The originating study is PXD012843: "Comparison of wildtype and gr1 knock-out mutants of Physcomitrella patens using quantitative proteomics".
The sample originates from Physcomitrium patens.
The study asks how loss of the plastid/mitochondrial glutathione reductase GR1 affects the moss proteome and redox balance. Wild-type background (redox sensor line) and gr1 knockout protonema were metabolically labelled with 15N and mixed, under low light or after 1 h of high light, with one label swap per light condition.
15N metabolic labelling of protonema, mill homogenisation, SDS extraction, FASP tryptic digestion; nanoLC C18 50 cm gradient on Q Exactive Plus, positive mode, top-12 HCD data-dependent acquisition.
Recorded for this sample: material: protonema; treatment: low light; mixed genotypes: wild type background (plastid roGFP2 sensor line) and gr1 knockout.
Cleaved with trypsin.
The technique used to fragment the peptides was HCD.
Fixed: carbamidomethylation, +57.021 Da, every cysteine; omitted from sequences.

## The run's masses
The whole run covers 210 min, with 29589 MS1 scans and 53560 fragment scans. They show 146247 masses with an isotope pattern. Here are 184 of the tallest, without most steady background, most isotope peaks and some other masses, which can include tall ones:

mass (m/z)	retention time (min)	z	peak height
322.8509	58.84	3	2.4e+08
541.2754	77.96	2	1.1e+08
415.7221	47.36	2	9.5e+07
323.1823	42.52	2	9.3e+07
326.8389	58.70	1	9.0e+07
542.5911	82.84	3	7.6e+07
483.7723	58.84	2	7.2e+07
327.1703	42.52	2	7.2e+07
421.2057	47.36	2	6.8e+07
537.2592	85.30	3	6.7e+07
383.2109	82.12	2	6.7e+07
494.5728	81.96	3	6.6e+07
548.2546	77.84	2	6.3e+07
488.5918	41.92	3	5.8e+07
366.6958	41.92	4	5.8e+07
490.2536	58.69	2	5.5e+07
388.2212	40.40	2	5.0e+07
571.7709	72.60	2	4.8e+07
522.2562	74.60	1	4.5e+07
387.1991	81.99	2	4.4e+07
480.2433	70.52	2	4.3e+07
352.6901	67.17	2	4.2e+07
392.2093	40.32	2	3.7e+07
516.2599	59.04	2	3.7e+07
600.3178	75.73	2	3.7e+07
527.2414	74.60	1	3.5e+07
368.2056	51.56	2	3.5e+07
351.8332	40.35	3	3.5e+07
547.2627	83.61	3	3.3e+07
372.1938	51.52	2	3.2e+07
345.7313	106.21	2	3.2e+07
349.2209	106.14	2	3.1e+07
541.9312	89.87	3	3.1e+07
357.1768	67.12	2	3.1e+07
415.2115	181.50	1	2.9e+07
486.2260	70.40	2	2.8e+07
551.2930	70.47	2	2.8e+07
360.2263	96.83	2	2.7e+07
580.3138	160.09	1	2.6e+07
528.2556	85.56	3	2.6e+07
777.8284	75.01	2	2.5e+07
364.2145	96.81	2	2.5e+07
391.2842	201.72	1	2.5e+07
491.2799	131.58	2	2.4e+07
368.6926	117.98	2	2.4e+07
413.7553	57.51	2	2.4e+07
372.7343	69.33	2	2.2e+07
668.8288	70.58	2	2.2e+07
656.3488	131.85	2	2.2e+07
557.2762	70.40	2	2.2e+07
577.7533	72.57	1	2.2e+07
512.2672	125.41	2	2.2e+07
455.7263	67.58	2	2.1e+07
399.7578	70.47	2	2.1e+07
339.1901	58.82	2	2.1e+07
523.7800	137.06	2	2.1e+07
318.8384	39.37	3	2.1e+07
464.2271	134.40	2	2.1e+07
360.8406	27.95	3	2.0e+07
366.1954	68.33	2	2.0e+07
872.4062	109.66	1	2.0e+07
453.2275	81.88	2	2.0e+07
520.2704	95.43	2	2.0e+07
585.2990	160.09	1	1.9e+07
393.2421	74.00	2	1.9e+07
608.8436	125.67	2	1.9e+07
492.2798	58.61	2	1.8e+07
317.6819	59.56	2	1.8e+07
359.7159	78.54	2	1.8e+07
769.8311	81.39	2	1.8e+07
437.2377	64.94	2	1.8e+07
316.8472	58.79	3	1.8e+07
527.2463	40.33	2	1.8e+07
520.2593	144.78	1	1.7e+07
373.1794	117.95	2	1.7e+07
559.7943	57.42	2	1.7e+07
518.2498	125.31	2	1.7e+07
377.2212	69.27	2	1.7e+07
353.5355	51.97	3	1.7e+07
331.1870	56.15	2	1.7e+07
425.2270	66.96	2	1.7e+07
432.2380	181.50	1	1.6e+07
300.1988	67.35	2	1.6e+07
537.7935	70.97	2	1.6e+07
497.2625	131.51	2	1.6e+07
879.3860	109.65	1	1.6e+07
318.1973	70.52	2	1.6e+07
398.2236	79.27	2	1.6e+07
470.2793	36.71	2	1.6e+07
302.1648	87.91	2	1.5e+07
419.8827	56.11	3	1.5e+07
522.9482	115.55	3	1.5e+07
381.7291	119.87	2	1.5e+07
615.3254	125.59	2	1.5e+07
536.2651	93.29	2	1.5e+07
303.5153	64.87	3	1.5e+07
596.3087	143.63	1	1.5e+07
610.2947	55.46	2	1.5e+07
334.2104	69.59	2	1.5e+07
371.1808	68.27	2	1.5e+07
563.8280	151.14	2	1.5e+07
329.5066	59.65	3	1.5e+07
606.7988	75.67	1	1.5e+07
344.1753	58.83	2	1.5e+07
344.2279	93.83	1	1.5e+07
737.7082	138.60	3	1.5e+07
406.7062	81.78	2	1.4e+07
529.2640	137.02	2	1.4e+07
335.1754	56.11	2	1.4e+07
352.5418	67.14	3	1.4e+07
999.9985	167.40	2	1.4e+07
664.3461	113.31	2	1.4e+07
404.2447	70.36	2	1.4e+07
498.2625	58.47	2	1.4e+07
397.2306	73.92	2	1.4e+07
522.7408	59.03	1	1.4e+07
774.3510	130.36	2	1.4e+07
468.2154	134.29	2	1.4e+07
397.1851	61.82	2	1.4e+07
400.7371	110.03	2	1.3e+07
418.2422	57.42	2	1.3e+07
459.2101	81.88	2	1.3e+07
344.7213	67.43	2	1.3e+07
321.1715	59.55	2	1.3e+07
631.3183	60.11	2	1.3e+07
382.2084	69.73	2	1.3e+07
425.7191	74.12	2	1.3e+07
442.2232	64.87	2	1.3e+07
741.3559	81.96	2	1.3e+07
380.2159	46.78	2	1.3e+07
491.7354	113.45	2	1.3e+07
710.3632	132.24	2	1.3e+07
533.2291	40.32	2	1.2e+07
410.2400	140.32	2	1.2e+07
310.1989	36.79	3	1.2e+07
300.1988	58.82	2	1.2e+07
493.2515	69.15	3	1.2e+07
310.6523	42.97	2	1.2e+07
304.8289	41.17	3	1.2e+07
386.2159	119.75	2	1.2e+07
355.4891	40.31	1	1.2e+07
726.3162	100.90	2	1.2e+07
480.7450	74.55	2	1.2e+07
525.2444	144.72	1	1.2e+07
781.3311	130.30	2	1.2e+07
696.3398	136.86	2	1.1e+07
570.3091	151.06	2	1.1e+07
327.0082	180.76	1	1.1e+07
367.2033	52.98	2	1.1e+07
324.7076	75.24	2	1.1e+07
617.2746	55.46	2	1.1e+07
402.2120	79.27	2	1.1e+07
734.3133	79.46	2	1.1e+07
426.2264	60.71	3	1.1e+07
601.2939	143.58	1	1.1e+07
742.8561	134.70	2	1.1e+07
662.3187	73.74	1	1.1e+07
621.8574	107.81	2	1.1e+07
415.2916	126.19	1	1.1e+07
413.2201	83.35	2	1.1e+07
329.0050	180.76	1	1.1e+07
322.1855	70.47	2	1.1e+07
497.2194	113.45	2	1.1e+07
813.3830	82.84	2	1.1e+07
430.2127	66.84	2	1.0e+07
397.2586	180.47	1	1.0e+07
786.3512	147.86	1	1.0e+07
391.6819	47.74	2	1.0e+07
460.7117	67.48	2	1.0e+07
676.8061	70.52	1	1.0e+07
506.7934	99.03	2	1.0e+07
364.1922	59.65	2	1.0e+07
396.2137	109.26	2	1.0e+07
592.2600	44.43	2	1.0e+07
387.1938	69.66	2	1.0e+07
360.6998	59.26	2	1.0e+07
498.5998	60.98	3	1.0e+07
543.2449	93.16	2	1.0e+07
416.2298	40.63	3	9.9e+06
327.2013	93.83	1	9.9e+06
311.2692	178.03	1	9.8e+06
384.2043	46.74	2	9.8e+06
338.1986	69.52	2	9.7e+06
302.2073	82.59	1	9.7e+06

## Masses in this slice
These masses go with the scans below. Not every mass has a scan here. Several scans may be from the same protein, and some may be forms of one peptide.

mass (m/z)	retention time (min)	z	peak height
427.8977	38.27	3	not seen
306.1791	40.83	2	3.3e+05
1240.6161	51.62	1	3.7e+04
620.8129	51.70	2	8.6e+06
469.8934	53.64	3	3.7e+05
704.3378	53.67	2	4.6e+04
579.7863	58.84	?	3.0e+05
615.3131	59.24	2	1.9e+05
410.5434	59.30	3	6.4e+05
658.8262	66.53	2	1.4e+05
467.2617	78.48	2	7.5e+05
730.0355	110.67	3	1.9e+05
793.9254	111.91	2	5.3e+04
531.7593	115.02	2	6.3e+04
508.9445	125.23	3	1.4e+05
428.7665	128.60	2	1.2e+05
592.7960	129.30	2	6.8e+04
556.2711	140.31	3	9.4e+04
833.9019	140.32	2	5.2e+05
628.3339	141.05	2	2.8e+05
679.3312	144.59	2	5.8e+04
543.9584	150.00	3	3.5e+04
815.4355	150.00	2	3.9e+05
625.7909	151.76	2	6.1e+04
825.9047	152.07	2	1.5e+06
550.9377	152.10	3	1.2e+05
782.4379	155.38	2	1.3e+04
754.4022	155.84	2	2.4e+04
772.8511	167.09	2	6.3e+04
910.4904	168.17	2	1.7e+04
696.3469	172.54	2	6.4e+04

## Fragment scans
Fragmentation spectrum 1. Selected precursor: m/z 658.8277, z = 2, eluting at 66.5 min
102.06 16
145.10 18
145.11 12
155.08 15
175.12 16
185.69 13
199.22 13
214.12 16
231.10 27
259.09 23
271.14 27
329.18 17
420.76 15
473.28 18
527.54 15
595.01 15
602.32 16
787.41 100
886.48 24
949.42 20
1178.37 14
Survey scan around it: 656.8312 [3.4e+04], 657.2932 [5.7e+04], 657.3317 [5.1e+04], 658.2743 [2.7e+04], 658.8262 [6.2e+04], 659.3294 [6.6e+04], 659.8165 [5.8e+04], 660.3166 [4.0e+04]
Matched peaks:
102.06: immonium E
145.10: a2
155.08: b2-H2O
175.12: y1
231.10: internal TE
259.09: internal EE
473.28: y4
602.32: y5
787.41: y7
886.48: y8
Peptide call: ATEEVGQEALNR
Probability correct: 90%

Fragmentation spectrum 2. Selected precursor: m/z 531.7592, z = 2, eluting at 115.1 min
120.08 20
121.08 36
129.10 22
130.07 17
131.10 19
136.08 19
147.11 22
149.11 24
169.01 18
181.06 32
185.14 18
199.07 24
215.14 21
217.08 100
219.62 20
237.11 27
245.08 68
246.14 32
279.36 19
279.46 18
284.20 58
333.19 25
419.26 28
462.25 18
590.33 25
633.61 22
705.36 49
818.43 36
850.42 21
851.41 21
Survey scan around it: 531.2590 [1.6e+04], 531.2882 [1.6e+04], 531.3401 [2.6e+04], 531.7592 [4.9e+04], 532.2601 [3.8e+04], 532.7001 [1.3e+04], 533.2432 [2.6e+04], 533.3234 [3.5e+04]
Matched peaks:
129.10: y1-H2O
147.11: y1
217.08: a2
245.08: b2
333.19: y2
590.33: y5
705.36: y6
818.43: y7
Peptide call: DEIDSVAWK
Probability correct: 99%

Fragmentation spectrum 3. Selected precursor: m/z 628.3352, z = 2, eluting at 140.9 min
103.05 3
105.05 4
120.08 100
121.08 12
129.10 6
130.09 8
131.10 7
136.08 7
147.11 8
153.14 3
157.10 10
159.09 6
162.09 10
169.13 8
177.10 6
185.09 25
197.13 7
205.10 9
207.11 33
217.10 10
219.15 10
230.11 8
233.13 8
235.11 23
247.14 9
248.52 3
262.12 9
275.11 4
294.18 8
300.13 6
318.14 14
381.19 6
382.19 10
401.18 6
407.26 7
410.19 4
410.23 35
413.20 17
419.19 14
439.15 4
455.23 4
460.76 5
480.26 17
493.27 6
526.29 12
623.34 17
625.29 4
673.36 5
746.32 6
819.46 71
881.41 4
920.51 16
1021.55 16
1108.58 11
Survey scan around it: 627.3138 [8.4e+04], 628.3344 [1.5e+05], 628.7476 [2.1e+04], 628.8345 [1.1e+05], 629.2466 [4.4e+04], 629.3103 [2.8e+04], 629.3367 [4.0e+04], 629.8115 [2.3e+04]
Matched peaks:
120.08: immonium F
129.10: y1-H2O
130.09: y1-NH3
147.11: y1
169.13: internal PV-CO
197.13: internal PV
207.11: a2
217.10: b2-H2O
235.11: b2
294.18: y2
318.14: b3-H2O
407.26: y3
410.23: y7²⁺
413.20: internal PVSE
419.19: b4-H2O
460.76: y8²⁺
526.29: internal PVSEI
623.34: y5
673.36: internal PVSEIF
819.46: y7
920.51: y8
1021.55: y9
1108.58: y10
Peptide call: FSTTPVSEIFK
Probability correct: 99%

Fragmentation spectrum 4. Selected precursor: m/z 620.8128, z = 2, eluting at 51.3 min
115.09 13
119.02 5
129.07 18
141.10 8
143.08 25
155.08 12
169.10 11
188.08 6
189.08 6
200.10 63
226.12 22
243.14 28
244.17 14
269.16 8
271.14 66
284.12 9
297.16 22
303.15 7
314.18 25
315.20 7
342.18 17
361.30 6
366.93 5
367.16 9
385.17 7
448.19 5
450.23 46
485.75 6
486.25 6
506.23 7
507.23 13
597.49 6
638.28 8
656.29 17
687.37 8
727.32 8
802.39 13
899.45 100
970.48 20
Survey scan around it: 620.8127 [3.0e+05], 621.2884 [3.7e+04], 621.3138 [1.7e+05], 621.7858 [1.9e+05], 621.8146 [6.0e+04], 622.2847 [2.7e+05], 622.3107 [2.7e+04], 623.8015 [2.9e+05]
Matched peaks:
115.09: a2
129.07: internal AG
141.10: internal AP-CO
143.08: b2
169.10: internal AP
200.10: b3
243.14: a4
244.17: y2
271.14: b4
284.12: internal APD
297.16: internal GAAP
314.18: a5
315.20: y3
342.18: b5
450.23: y9²⁺
485.75: y10²⁺
486.25: y10²⁺ 13C
687.37: y7
802.39: y8
899.45: y9
970.48: y10
Peptide call: AAGAAPDATAEAPK
Probability correct: 99%

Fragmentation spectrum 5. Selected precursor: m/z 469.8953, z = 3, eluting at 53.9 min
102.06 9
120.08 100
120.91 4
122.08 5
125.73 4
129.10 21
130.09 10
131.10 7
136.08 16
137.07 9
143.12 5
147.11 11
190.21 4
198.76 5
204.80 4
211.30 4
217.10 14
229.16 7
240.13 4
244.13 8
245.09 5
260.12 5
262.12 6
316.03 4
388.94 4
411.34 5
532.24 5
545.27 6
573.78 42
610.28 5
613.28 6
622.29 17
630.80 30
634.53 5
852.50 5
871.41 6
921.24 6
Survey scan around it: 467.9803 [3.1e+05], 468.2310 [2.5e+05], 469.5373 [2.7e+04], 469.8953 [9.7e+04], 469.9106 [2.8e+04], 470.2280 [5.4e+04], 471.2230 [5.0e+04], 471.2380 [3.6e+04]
Matched peaks:
102.06: immonium E
120.08: immonium F
129.10: y1-H2O
130.09: y1-NH3
136.08: immonium Y
147.11: y1
245.09: b2-NH3
262.12: b2
545.27: y10²⁺
573.78: y11²⁺
610.28: y6
622.29: y12-NH3²⁺
630.80: y12²⁺
Peptide call: FNGPRPEGGYGEK
Probability correct: 90%

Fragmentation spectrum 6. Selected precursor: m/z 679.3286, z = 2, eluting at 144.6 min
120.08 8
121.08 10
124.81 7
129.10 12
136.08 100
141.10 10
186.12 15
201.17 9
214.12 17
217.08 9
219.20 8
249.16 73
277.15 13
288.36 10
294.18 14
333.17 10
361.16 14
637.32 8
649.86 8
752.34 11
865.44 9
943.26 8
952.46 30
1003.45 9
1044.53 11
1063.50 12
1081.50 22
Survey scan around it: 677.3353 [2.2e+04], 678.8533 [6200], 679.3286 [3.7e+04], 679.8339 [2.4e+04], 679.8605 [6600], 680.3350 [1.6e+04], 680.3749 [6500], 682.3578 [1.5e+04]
Matched peaks:
120.08: immonium F
129.10: y1-H2O
136.08: immonium Y
217.08: internal ES
249.16: a2
277.15: b2
294.18: y2
637.32: y5
752.34: y6
865.44: y7
952.46: y8
1063.50: y9-H2O
1081.50: y9
Peptide call: YLESLDVEDFK
Probability correct: 99%

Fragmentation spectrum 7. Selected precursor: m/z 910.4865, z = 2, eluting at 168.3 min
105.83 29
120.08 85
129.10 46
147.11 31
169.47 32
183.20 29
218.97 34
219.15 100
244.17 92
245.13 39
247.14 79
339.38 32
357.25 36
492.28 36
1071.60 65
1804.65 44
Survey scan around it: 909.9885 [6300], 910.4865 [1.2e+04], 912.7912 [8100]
Matched peaks:
120.08: immonium F
129.10: y1-H2O
147.11: y1
219.15: a2
244.17: y2
245.13: internal PF
247.14: b2
357.25: y3
1071.60: y10
Peptide call: VFEPFQDANTSLLLPK as its M+1 isotope
Probability correct: 90%

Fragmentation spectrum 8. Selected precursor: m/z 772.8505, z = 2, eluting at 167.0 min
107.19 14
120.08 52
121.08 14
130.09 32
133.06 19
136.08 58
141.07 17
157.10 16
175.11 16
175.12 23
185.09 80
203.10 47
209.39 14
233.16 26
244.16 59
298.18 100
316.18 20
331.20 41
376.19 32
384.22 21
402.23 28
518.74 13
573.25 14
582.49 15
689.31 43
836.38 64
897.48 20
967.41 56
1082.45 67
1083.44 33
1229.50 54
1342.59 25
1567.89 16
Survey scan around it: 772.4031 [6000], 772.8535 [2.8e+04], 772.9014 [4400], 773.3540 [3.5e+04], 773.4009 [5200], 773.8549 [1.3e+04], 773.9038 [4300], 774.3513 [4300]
Matched peaks:
120.08: immonium F
130.09: y1-NH3
175.11: a2
185.09: b2-H2O
203.10: b2
244.16: y2
298.18: b3-H2O
316.18: b3
331.20: y3
376.19: internal LFD
384.22: y4-H2O
402.23: y4
689.31: y7
836.38: y8
967.41: y9
1082.45: y10
1229.50: y11
1342.59: y12
Peptide call: TTLFDMFGDDASPK
Probability correct: 99%

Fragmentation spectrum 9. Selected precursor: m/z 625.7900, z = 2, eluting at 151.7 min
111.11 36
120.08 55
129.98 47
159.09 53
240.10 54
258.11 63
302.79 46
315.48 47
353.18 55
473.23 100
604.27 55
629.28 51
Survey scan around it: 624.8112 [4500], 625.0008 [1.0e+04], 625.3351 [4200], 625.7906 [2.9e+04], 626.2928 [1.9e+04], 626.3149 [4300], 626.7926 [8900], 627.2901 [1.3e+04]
Matched peaks:
120.08: immonium F
240.10: b2-H2O
258.11: b2
353.18: b3-H2O
473.23: y6
604.27: y7
629.28: b5-H2O
Peptide call: EQIFEMPTGGAA
Probability correct: 90%

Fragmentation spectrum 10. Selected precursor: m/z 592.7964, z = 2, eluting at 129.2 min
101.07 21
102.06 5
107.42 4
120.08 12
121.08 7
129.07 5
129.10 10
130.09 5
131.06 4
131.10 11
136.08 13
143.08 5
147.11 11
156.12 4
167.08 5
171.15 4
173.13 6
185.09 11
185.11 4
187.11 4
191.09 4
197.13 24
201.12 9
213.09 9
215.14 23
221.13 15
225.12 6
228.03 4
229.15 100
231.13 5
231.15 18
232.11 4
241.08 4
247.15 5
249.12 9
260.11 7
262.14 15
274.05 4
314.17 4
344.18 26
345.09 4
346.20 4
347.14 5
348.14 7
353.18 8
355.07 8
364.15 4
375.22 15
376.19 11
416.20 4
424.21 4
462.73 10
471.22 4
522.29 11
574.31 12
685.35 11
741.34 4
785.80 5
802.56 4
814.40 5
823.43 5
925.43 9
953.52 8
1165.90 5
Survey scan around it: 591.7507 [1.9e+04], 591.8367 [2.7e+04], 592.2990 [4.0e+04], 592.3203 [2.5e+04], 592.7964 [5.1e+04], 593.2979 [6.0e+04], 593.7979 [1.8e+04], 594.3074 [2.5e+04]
Matched peaks:
101.07: immonium Q
102.06: a1
120.08: immonium F
129.10: y1-H2O
130.09: y1-NH3
136.08: immonium Y
147.11: y1
215.14: a2
225.12: b2-H2O
262.14: y2
353.18: b3-H2O
375.22: y3
376.19: internal FLD
462.73: y7-H2O²⁺
522.29: y4
685.35: y5
814.40: y6
925.43: y7-NH3
Peptide call: ELQEYFLDK
Probability correct: 99%

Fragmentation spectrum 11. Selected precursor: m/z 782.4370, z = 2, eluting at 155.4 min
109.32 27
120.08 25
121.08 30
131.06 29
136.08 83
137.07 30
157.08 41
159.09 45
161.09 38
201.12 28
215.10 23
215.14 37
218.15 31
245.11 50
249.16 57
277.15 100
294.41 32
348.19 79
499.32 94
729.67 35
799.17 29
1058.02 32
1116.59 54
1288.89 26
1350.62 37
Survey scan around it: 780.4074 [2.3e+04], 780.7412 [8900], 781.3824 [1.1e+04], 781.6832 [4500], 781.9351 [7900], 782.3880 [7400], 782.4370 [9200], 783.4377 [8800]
Matched peaks:
120.08: immonium F
136.08: immonium Y
249.16: a2
277.15: b2
348.19: b3
499.32: y5
1116.59: y10
Peptide call: IYAVFDNQLPAALK as its M+1 isotope
Probability correct: 75%
Also possible: none of these, 25%

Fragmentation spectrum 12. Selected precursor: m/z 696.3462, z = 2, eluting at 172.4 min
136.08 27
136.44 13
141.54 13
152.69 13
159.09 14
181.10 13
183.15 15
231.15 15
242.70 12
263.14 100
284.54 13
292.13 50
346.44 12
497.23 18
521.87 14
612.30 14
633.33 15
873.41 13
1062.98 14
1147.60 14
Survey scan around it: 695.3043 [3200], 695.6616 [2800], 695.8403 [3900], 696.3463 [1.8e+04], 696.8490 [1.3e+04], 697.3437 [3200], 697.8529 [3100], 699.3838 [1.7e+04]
Matched peaks:
136.08: immonium Y
263.14: y2
292.13: b2
497.23: internal PLNGD
633.33: b5
Peptide call: YQVIEPLNGDPF
Probability correct: 80%
Also possible: none of these, 20%

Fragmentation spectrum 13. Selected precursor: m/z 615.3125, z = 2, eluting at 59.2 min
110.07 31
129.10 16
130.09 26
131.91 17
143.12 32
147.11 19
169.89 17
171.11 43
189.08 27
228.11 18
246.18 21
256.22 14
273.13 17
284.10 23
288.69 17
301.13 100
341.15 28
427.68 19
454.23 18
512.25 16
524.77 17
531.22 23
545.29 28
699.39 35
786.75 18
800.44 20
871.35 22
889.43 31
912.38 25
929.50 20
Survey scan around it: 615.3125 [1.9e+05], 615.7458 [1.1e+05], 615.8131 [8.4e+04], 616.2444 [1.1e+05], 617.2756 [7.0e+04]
Matched peaks:
110.07: immonium H
129.10: y1-H2O
130.09: y1-NH3
147.11: y1
246.18: y2
273.13: a2
301.13: b2
341.15: internal PQD
427.68: b7-NH3²⁺
454.23: internal PQDI
524.77: y9-H2O²⁺
531.22: b4
699.39: y6
800.44: y7
871.35: b7
929.50: y8
Peptide call: YHETPQDIVK
Probability correct: 99%

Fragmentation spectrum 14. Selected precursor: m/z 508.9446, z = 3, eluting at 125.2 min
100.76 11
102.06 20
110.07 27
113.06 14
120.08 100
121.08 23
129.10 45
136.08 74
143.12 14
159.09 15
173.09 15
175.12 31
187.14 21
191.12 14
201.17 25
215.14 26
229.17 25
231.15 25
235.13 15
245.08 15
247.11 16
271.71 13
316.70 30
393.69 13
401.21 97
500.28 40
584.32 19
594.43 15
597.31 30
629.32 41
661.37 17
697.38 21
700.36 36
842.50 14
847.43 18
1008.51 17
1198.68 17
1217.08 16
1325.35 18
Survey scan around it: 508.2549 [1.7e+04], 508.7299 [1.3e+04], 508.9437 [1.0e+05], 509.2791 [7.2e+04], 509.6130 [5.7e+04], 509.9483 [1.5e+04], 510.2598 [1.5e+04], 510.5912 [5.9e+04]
Matched peaks:
102.06: immonium E
110.07: immonium H
120.08: immonium F
175.12: y1
401.21: y3
500.28: y4
629.32: y5
700.36: y6
847.43: y7
1008.51: b9-NH3
Peptide call: QLVHSLFAEVPER
Probability correct: 99%

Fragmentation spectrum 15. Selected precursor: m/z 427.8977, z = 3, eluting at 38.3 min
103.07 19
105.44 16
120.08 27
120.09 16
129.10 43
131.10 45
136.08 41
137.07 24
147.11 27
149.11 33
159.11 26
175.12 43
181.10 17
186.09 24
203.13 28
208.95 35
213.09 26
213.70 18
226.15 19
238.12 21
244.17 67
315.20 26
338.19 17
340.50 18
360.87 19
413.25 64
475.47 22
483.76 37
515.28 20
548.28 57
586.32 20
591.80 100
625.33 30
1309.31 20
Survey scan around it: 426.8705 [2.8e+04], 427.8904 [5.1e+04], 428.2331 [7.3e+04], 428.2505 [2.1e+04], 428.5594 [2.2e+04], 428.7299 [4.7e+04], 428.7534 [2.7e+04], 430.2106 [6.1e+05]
Matched peaks:
129.10: y1-H2O
147.11: y1
226.15: y2-H2O
244.17: y2
315.20: y3
413.25: b5
515.28: y5
586.32: y6
625.33: b7
Peptide call: KAAAAPDAAAEAPK
Probability correct: 99%

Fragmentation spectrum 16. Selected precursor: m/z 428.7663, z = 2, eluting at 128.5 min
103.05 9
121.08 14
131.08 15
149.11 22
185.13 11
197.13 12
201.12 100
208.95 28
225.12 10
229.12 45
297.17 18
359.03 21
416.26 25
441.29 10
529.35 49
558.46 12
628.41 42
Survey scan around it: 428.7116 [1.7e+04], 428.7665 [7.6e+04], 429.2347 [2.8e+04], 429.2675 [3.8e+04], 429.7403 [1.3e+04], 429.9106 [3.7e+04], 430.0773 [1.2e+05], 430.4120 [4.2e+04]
Matched peaks:
201.12: a2
229.12: b2
416.26: y3
529.35: y4
628.41: y5
Peptide call: DLVLQIR
Probability correct: 65%
Also possible: none of these, 35%

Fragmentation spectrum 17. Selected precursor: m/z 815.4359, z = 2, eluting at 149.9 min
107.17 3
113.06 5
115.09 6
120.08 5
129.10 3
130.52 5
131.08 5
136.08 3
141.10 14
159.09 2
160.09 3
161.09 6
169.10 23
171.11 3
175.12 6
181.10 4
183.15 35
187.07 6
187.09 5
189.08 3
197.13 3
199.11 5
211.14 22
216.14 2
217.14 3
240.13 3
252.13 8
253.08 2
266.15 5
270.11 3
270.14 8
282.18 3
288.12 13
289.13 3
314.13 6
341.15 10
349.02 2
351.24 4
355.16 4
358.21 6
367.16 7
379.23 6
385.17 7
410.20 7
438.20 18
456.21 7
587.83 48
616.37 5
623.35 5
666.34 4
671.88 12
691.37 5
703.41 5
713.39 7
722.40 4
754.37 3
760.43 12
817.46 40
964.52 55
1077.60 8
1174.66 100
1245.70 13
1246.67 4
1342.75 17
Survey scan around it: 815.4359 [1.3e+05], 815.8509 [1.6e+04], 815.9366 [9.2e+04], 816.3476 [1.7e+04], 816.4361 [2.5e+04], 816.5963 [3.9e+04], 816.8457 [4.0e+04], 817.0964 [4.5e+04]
Matched peaks:
120.08: immonium F
141.10: internal PA-CO
169.10: internal PA
171.11: internal GL
175.12: y1
181.10: internal TP-H2O
183.15: internal PI-CO
187.07: b2
199.11: internal TP
211.14: internal PI
252.13: internal TPA-H2O
266.15: internal PAP
270.11: b3-H2O
270.14: internal TPA
282.18: internal API
288.12: b3
314.13: internal DTP
358.21: internal PIF
367.16: b4-H2O
379.23: internal PAPI
385.17: b4
438.20: b5-H2O
456.21: b5
587.83: y12²⁺
616.37: y6
623.35: y13²⁺
666.34: b7
671.88: y14²⁺
703.41: y7
713.39: y15-H2O²⁺
722.40: y15²⁺
760.43: y8
817.46: y9
964.52: y10
1077.60: y11
1174.66: y12
1245.70: y13
1342.75: y14
Peptide call: ADTPAPIFGGSTGGLLR
Probability correct: 99%

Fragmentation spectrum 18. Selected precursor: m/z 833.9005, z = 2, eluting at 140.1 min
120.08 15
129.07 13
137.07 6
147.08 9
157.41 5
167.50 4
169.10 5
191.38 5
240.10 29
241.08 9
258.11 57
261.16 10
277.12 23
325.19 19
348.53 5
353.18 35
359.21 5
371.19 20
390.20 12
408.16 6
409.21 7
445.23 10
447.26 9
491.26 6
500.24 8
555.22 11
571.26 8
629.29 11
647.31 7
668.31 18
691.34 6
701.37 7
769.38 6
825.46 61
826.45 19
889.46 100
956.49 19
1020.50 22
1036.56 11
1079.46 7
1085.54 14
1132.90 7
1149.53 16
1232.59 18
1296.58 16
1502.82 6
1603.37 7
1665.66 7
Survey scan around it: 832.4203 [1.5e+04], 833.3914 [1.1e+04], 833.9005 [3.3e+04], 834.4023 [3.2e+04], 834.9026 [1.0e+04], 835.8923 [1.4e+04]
Relative to scan 9, this peptide measures about 416.22 Da heavier. The peaks in common include that scan's b2. Moved by the same mass: scan 9's y6 to 889.46 (y9 here), y7 to 1020.50 (y10 here).
Matched peaks:
120.08: immonium F
129.07: internal GA
240.10: b2-H2O
241.08: b2-NH3
258.11: b2
261.16: internal IF
277.12: internal FE
353.18: b3-H2O
371.19: b3
390.20: internal IFE
408.16: internal FEM
445.23: y9²⁺
500.24: b4-H2O
629.29: b5-H2O
647.31: b5
769.38: y14²⁺
825.46: y9-CH4SO
889.46: y9
956.49: y10-CH4SO
1020.50: y10
1085.54: y11-CH4SO
1149.53: y11
Peptide call: EQIFEMPTGGAAIM[Oxidation]R
Probability correct: 90%

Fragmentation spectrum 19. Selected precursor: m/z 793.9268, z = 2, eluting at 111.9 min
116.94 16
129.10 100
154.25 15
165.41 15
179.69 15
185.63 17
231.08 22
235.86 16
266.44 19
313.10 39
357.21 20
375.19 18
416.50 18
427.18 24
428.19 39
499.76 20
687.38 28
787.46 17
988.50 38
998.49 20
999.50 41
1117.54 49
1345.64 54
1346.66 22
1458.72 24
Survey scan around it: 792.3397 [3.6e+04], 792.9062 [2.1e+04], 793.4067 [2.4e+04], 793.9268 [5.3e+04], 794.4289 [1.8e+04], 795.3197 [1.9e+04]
Matched peaks:
357.21: b3
375.19: y3
687.38: y6
988.50: y9
1117.54: y10
1345.64: y12
1458.72: y13
Peptide call: KIDLESDVALQEAR
Probability correct: 99%

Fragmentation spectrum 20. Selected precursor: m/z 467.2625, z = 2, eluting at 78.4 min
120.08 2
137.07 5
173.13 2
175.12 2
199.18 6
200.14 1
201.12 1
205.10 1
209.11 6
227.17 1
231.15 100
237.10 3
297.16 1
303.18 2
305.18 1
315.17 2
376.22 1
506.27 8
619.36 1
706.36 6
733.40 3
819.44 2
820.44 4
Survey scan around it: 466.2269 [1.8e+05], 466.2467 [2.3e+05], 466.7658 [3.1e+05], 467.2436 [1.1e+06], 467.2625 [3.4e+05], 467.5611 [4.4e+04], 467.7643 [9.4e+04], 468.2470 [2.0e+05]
Matched peaks:
173.13: a2
175.12: y1
201.12: b2
297.16: b3-H2O
315.17: b3
506.27: y4
619.36: y5
733.40: y6
820.44: y7
Peptide call: LSNLPAYR
Probability correct: 99%

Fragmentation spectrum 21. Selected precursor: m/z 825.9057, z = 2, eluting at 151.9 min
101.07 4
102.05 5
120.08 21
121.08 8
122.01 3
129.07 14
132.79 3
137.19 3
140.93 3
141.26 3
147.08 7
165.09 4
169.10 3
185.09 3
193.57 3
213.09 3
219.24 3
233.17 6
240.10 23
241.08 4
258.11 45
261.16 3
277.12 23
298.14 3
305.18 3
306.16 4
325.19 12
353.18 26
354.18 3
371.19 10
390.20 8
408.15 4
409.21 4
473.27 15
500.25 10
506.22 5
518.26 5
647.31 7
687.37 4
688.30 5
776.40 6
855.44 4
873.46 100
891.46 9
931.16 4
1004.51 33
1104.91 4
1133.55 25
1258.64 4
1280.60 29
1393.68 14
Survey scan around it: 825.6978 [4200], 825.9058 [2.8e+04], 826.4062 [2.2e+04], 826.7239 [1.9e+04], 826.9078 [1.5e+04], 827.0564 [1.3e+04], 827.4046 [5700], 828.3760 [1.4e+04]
Against scan 18, this peptide measures about 15.99 Da lighter. Recurring here: that scan's b2, b3 and b5. Shifted by that mass: scan 18's y9 to 873.46, y10 to 1004.51, y11 to 1133.55.
Matched peaks:
101.07: immonium Q
102.05: a1
120.08: immonium F
129.07: internal GA
233.17: internal IF-CO
240.10: b2-H2O
241.08: b2-NH3
258.11: b2
261.16: internal IF
277.12: internal FE
306.16: y2
353.18: b3-H2O
371.19: b3
390.20: internal IFE
500.25: b4-H2O
518.26: b4
647.31: b5
776.40: y8
855.44: y9-H2O
873.46: y9
1004.51: y10
1133.55: y11
1280.60: y12
1393.68: y13
Peptide call: EQIFEMPTGGAAIMR
Probability correct: 99%

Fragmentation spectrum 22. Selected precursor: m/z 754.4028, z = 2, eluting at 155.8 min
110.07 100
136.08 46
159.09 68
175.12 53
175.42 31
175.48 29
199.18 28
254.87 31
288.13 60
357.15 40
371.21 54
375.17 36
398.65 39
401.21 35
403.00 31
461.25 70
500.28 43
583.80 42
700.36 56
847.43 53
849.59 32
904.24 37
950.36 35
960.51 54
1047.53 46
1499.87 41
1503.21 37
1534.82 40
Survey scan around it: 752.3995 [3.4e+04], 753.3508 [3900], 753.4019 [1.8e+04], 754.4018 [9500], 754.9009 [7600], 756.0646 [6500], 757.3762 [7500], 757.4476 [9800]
Compared with scan 14, the neutral mass is about 17.02 Da lighter. Recurring here: scan 14's y1, y3, y4, y6 and y7.
Matched peaks:
110.07: immonium H
175.12: y1
401.21: y3
461.25: b4
500.28: y4
583.80: y10-H2O²⁺
700.36: y6
847.43: y7
960.51: y8
1047.53: y9
Peptide call: [Gln->pyro-Glu]-QLVHSLFAEVPER
Probability correct: 99%

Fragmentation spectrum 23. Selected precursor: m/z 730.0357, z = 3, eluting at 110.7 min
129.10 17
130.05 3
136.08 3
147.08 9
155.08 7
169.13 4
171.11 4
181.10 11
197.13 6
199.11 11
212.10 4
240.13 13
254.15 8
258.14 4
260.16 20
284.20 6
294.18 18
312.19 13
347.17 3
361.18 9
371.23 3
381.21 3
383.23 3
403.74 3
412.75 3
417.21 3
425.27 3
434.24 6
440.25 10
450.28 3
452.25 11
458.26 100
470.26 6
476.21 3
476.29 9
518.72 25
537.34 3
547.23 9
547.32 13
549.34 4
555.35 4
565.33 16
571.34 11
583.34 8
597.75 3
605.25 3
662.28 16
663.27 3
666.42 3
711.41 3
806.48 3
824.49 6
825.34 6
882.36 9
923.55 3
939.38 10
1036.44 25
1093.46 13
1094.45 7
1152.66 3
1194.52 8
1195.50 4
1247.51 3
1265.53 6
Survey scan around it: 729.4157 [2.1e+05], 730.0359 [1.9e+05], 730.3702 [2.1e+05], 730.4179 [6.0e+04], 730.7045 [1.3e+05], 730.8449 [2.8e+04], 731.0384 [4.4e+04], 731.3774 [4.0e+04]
Matched peaks:
136.08: immonium Y
181.10: y3²⁺
212.10: internal GPG
240.13: b2-H2O
258.14: b2
361.18: y3
371.23: internal VIGT
403.74: b8-H2O²⁺
412.75: b8²⁺
476.21: y4
518.72: y10²⁺
547.23: y11²⁺
549.34: b5-H2O
597.75: y12²⁺
605.25: y5
662.28: y6
806.48: b8-H2O
824.49: b8
825.34: y7
882.36: y8
923.55: b9
939.38: y9
1036.44: y10
1093.46: y11
1152.66: b12
1194.52: y12
1247.51: y13-H2O
1265.53: y13
Peptide call: EKPVIGTVVATGPGGYGEDGER
Probability correct: 99%

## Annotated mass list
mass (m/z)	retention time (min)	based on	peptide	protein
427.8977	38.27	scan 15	KAAAAPDAAAEAPK	a variant or close relative of Photosystem I reaction center subunit II, chloroplastic (A9REG3)
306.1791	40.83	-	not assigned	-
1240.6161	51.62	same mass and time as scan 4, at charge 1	AAGAAPDATAEAPK	Photosystem I reaction center subunit II, chloroplastic (A9REG3)
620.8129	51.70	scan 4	AAGAAPDATAEAPK	Photosystem I reaction center subunit II, chloroplastic (A9REG3)
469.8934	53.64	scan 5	FNGPRPEGGYGEK	Plastid ribosomal protein S21 (A9TIY3)
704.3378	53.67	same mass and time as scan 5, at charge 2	FNGPRPEGGYGEK	Plastid ribosomal protein S21 (A9TIY3)
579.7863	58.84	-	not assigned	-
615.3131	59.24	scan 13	YHETPQDIVK	Plastid ribosomal protein S21 (A9TIY3)
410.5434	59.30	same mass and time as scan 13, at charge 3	YHETPQDIVK	Plastid ribosomal protein S21 (A9TIY3)
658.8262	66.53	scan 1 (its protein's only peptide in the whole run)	ATEEVGQEALNR	protein-serine/threonine phosphatase (A0A2K1L0A9) (rests on one peptide)
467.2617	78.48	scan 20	LSNLPAYR	Photosystem I reaction center subunit XI, chloroplastic (A0A2K1KIF2)
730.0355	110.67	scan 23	EKPVIGTVVATGPGGYGEDGER	20 kDa chaperonin, chloroplastic (A9U501)
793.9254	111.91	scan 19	KIDLESDVALQEAR	Glutaredoxin-dependent peroxiredoxin (A9RW02)
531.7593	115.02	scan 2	DEIDSVAWK	Dynamin-related GTPase (A9TRW1)
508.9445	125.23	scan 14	QLVHSLFAEVPER	Large ribosomal subunit protein bL17c (A0A2K1JN78)
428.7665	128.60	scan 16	DLVLQIR (uncertain)	Peptidase C14 caspase domain-containing protein (A0A2K1L8Y7), if the peptide is right
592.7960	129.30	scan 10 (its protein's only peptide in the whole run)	ELQEYFLDK	Uncharacterized protein (A0A2K1L338) (rests on one peptide)
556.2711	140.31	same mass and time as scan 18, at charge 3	EQIFEMPTGGAAIM[Oxidation]R	Photosystem I reaction center subunit II, chloroplastic (A9REG3)
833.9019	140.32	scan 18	EQIFEMPTGGAAIM[Oxidation]R	Photosystem I reaction center subunit II, chloroplastic (A9REG3)
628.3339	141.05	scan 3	FSTTPVSEIFK	Glutaredoxin-dependent peroxiredoxin (A9RW02)
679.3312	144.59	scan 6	YLESLDVEDFK	Nucleosome assembly protein family (A0A7I4BJT6)
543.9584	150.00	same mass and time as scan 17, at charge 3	ADTPAPIFGGSTGGLLR	Photosystem I reaction center subunit II, chloroplastic (A9REG3)
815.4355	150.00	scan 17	ADTPAPIFGGSTGGLLR	Photosystem I reaction center subunit II, chloroplastic (A9REG3)
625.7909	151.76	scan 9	EQIFEMPTGGAA	Photosystem I reaction center subunit II, chloroplastic (A9REG3)
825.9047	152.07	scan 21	EQIFEMPTGGAAIMR	Photosystem I reaction center subunit II, chloroplastic (A9REG3)
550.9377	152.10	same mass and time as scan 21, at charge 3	EQIFEMPTGGAAIMR	Photosystem I reaction center subunit II, chloroplastic (A9REG3)
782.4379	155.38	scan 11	IYAVFDNQLPAALK as its M+1 isotope (uncertain)	Dynamin-related GTPase (A9TRW1), if the peptide is right
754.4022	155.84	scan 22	[Gln->pyro-Glu]-QLVHSLFAEVPER	Large ribosomal subunit protein bL17c (A0A2K1JN78)
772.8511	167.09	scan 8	TTLFDMFGDDASPK	Peptidase C14 caspase domain-containing protein (A0A2K1L8Y7)
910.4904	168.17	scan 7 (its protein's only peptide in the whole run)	VFEPFQDANTSLLLPK as its M+1 isotope	ER membrane protein complex subunit 4 (A9RDI8) (rests on one peptide)
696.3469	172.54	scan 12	YQVIEPLNGDPF (uncertain)	Photosystem I reaction center subunit XI, chloroplastic (A0A2K1KIF2), if the peptide is right

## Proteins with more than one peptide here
- Scans 3 and 19: 2 peptides of Glutaredoxin-dependent peroxiredoxin (LOC112289125, A9RW02). These scans cover residues 36-49 and 59-69 of its 198 residues.
- Scans 4, 9, 15, 17, 18 and 21: 5 peptides of Photosystem I reaction center subunit II, chloroplastic (LOC112293225, A9REG3) or of its close relatives.
- Scans 5 and 13: 2 peptides of Plastid ribosomal protein S21 (LOC112272979, A9TIY3). These scans cover residues 116-125 and 141-153 of its 177 residues.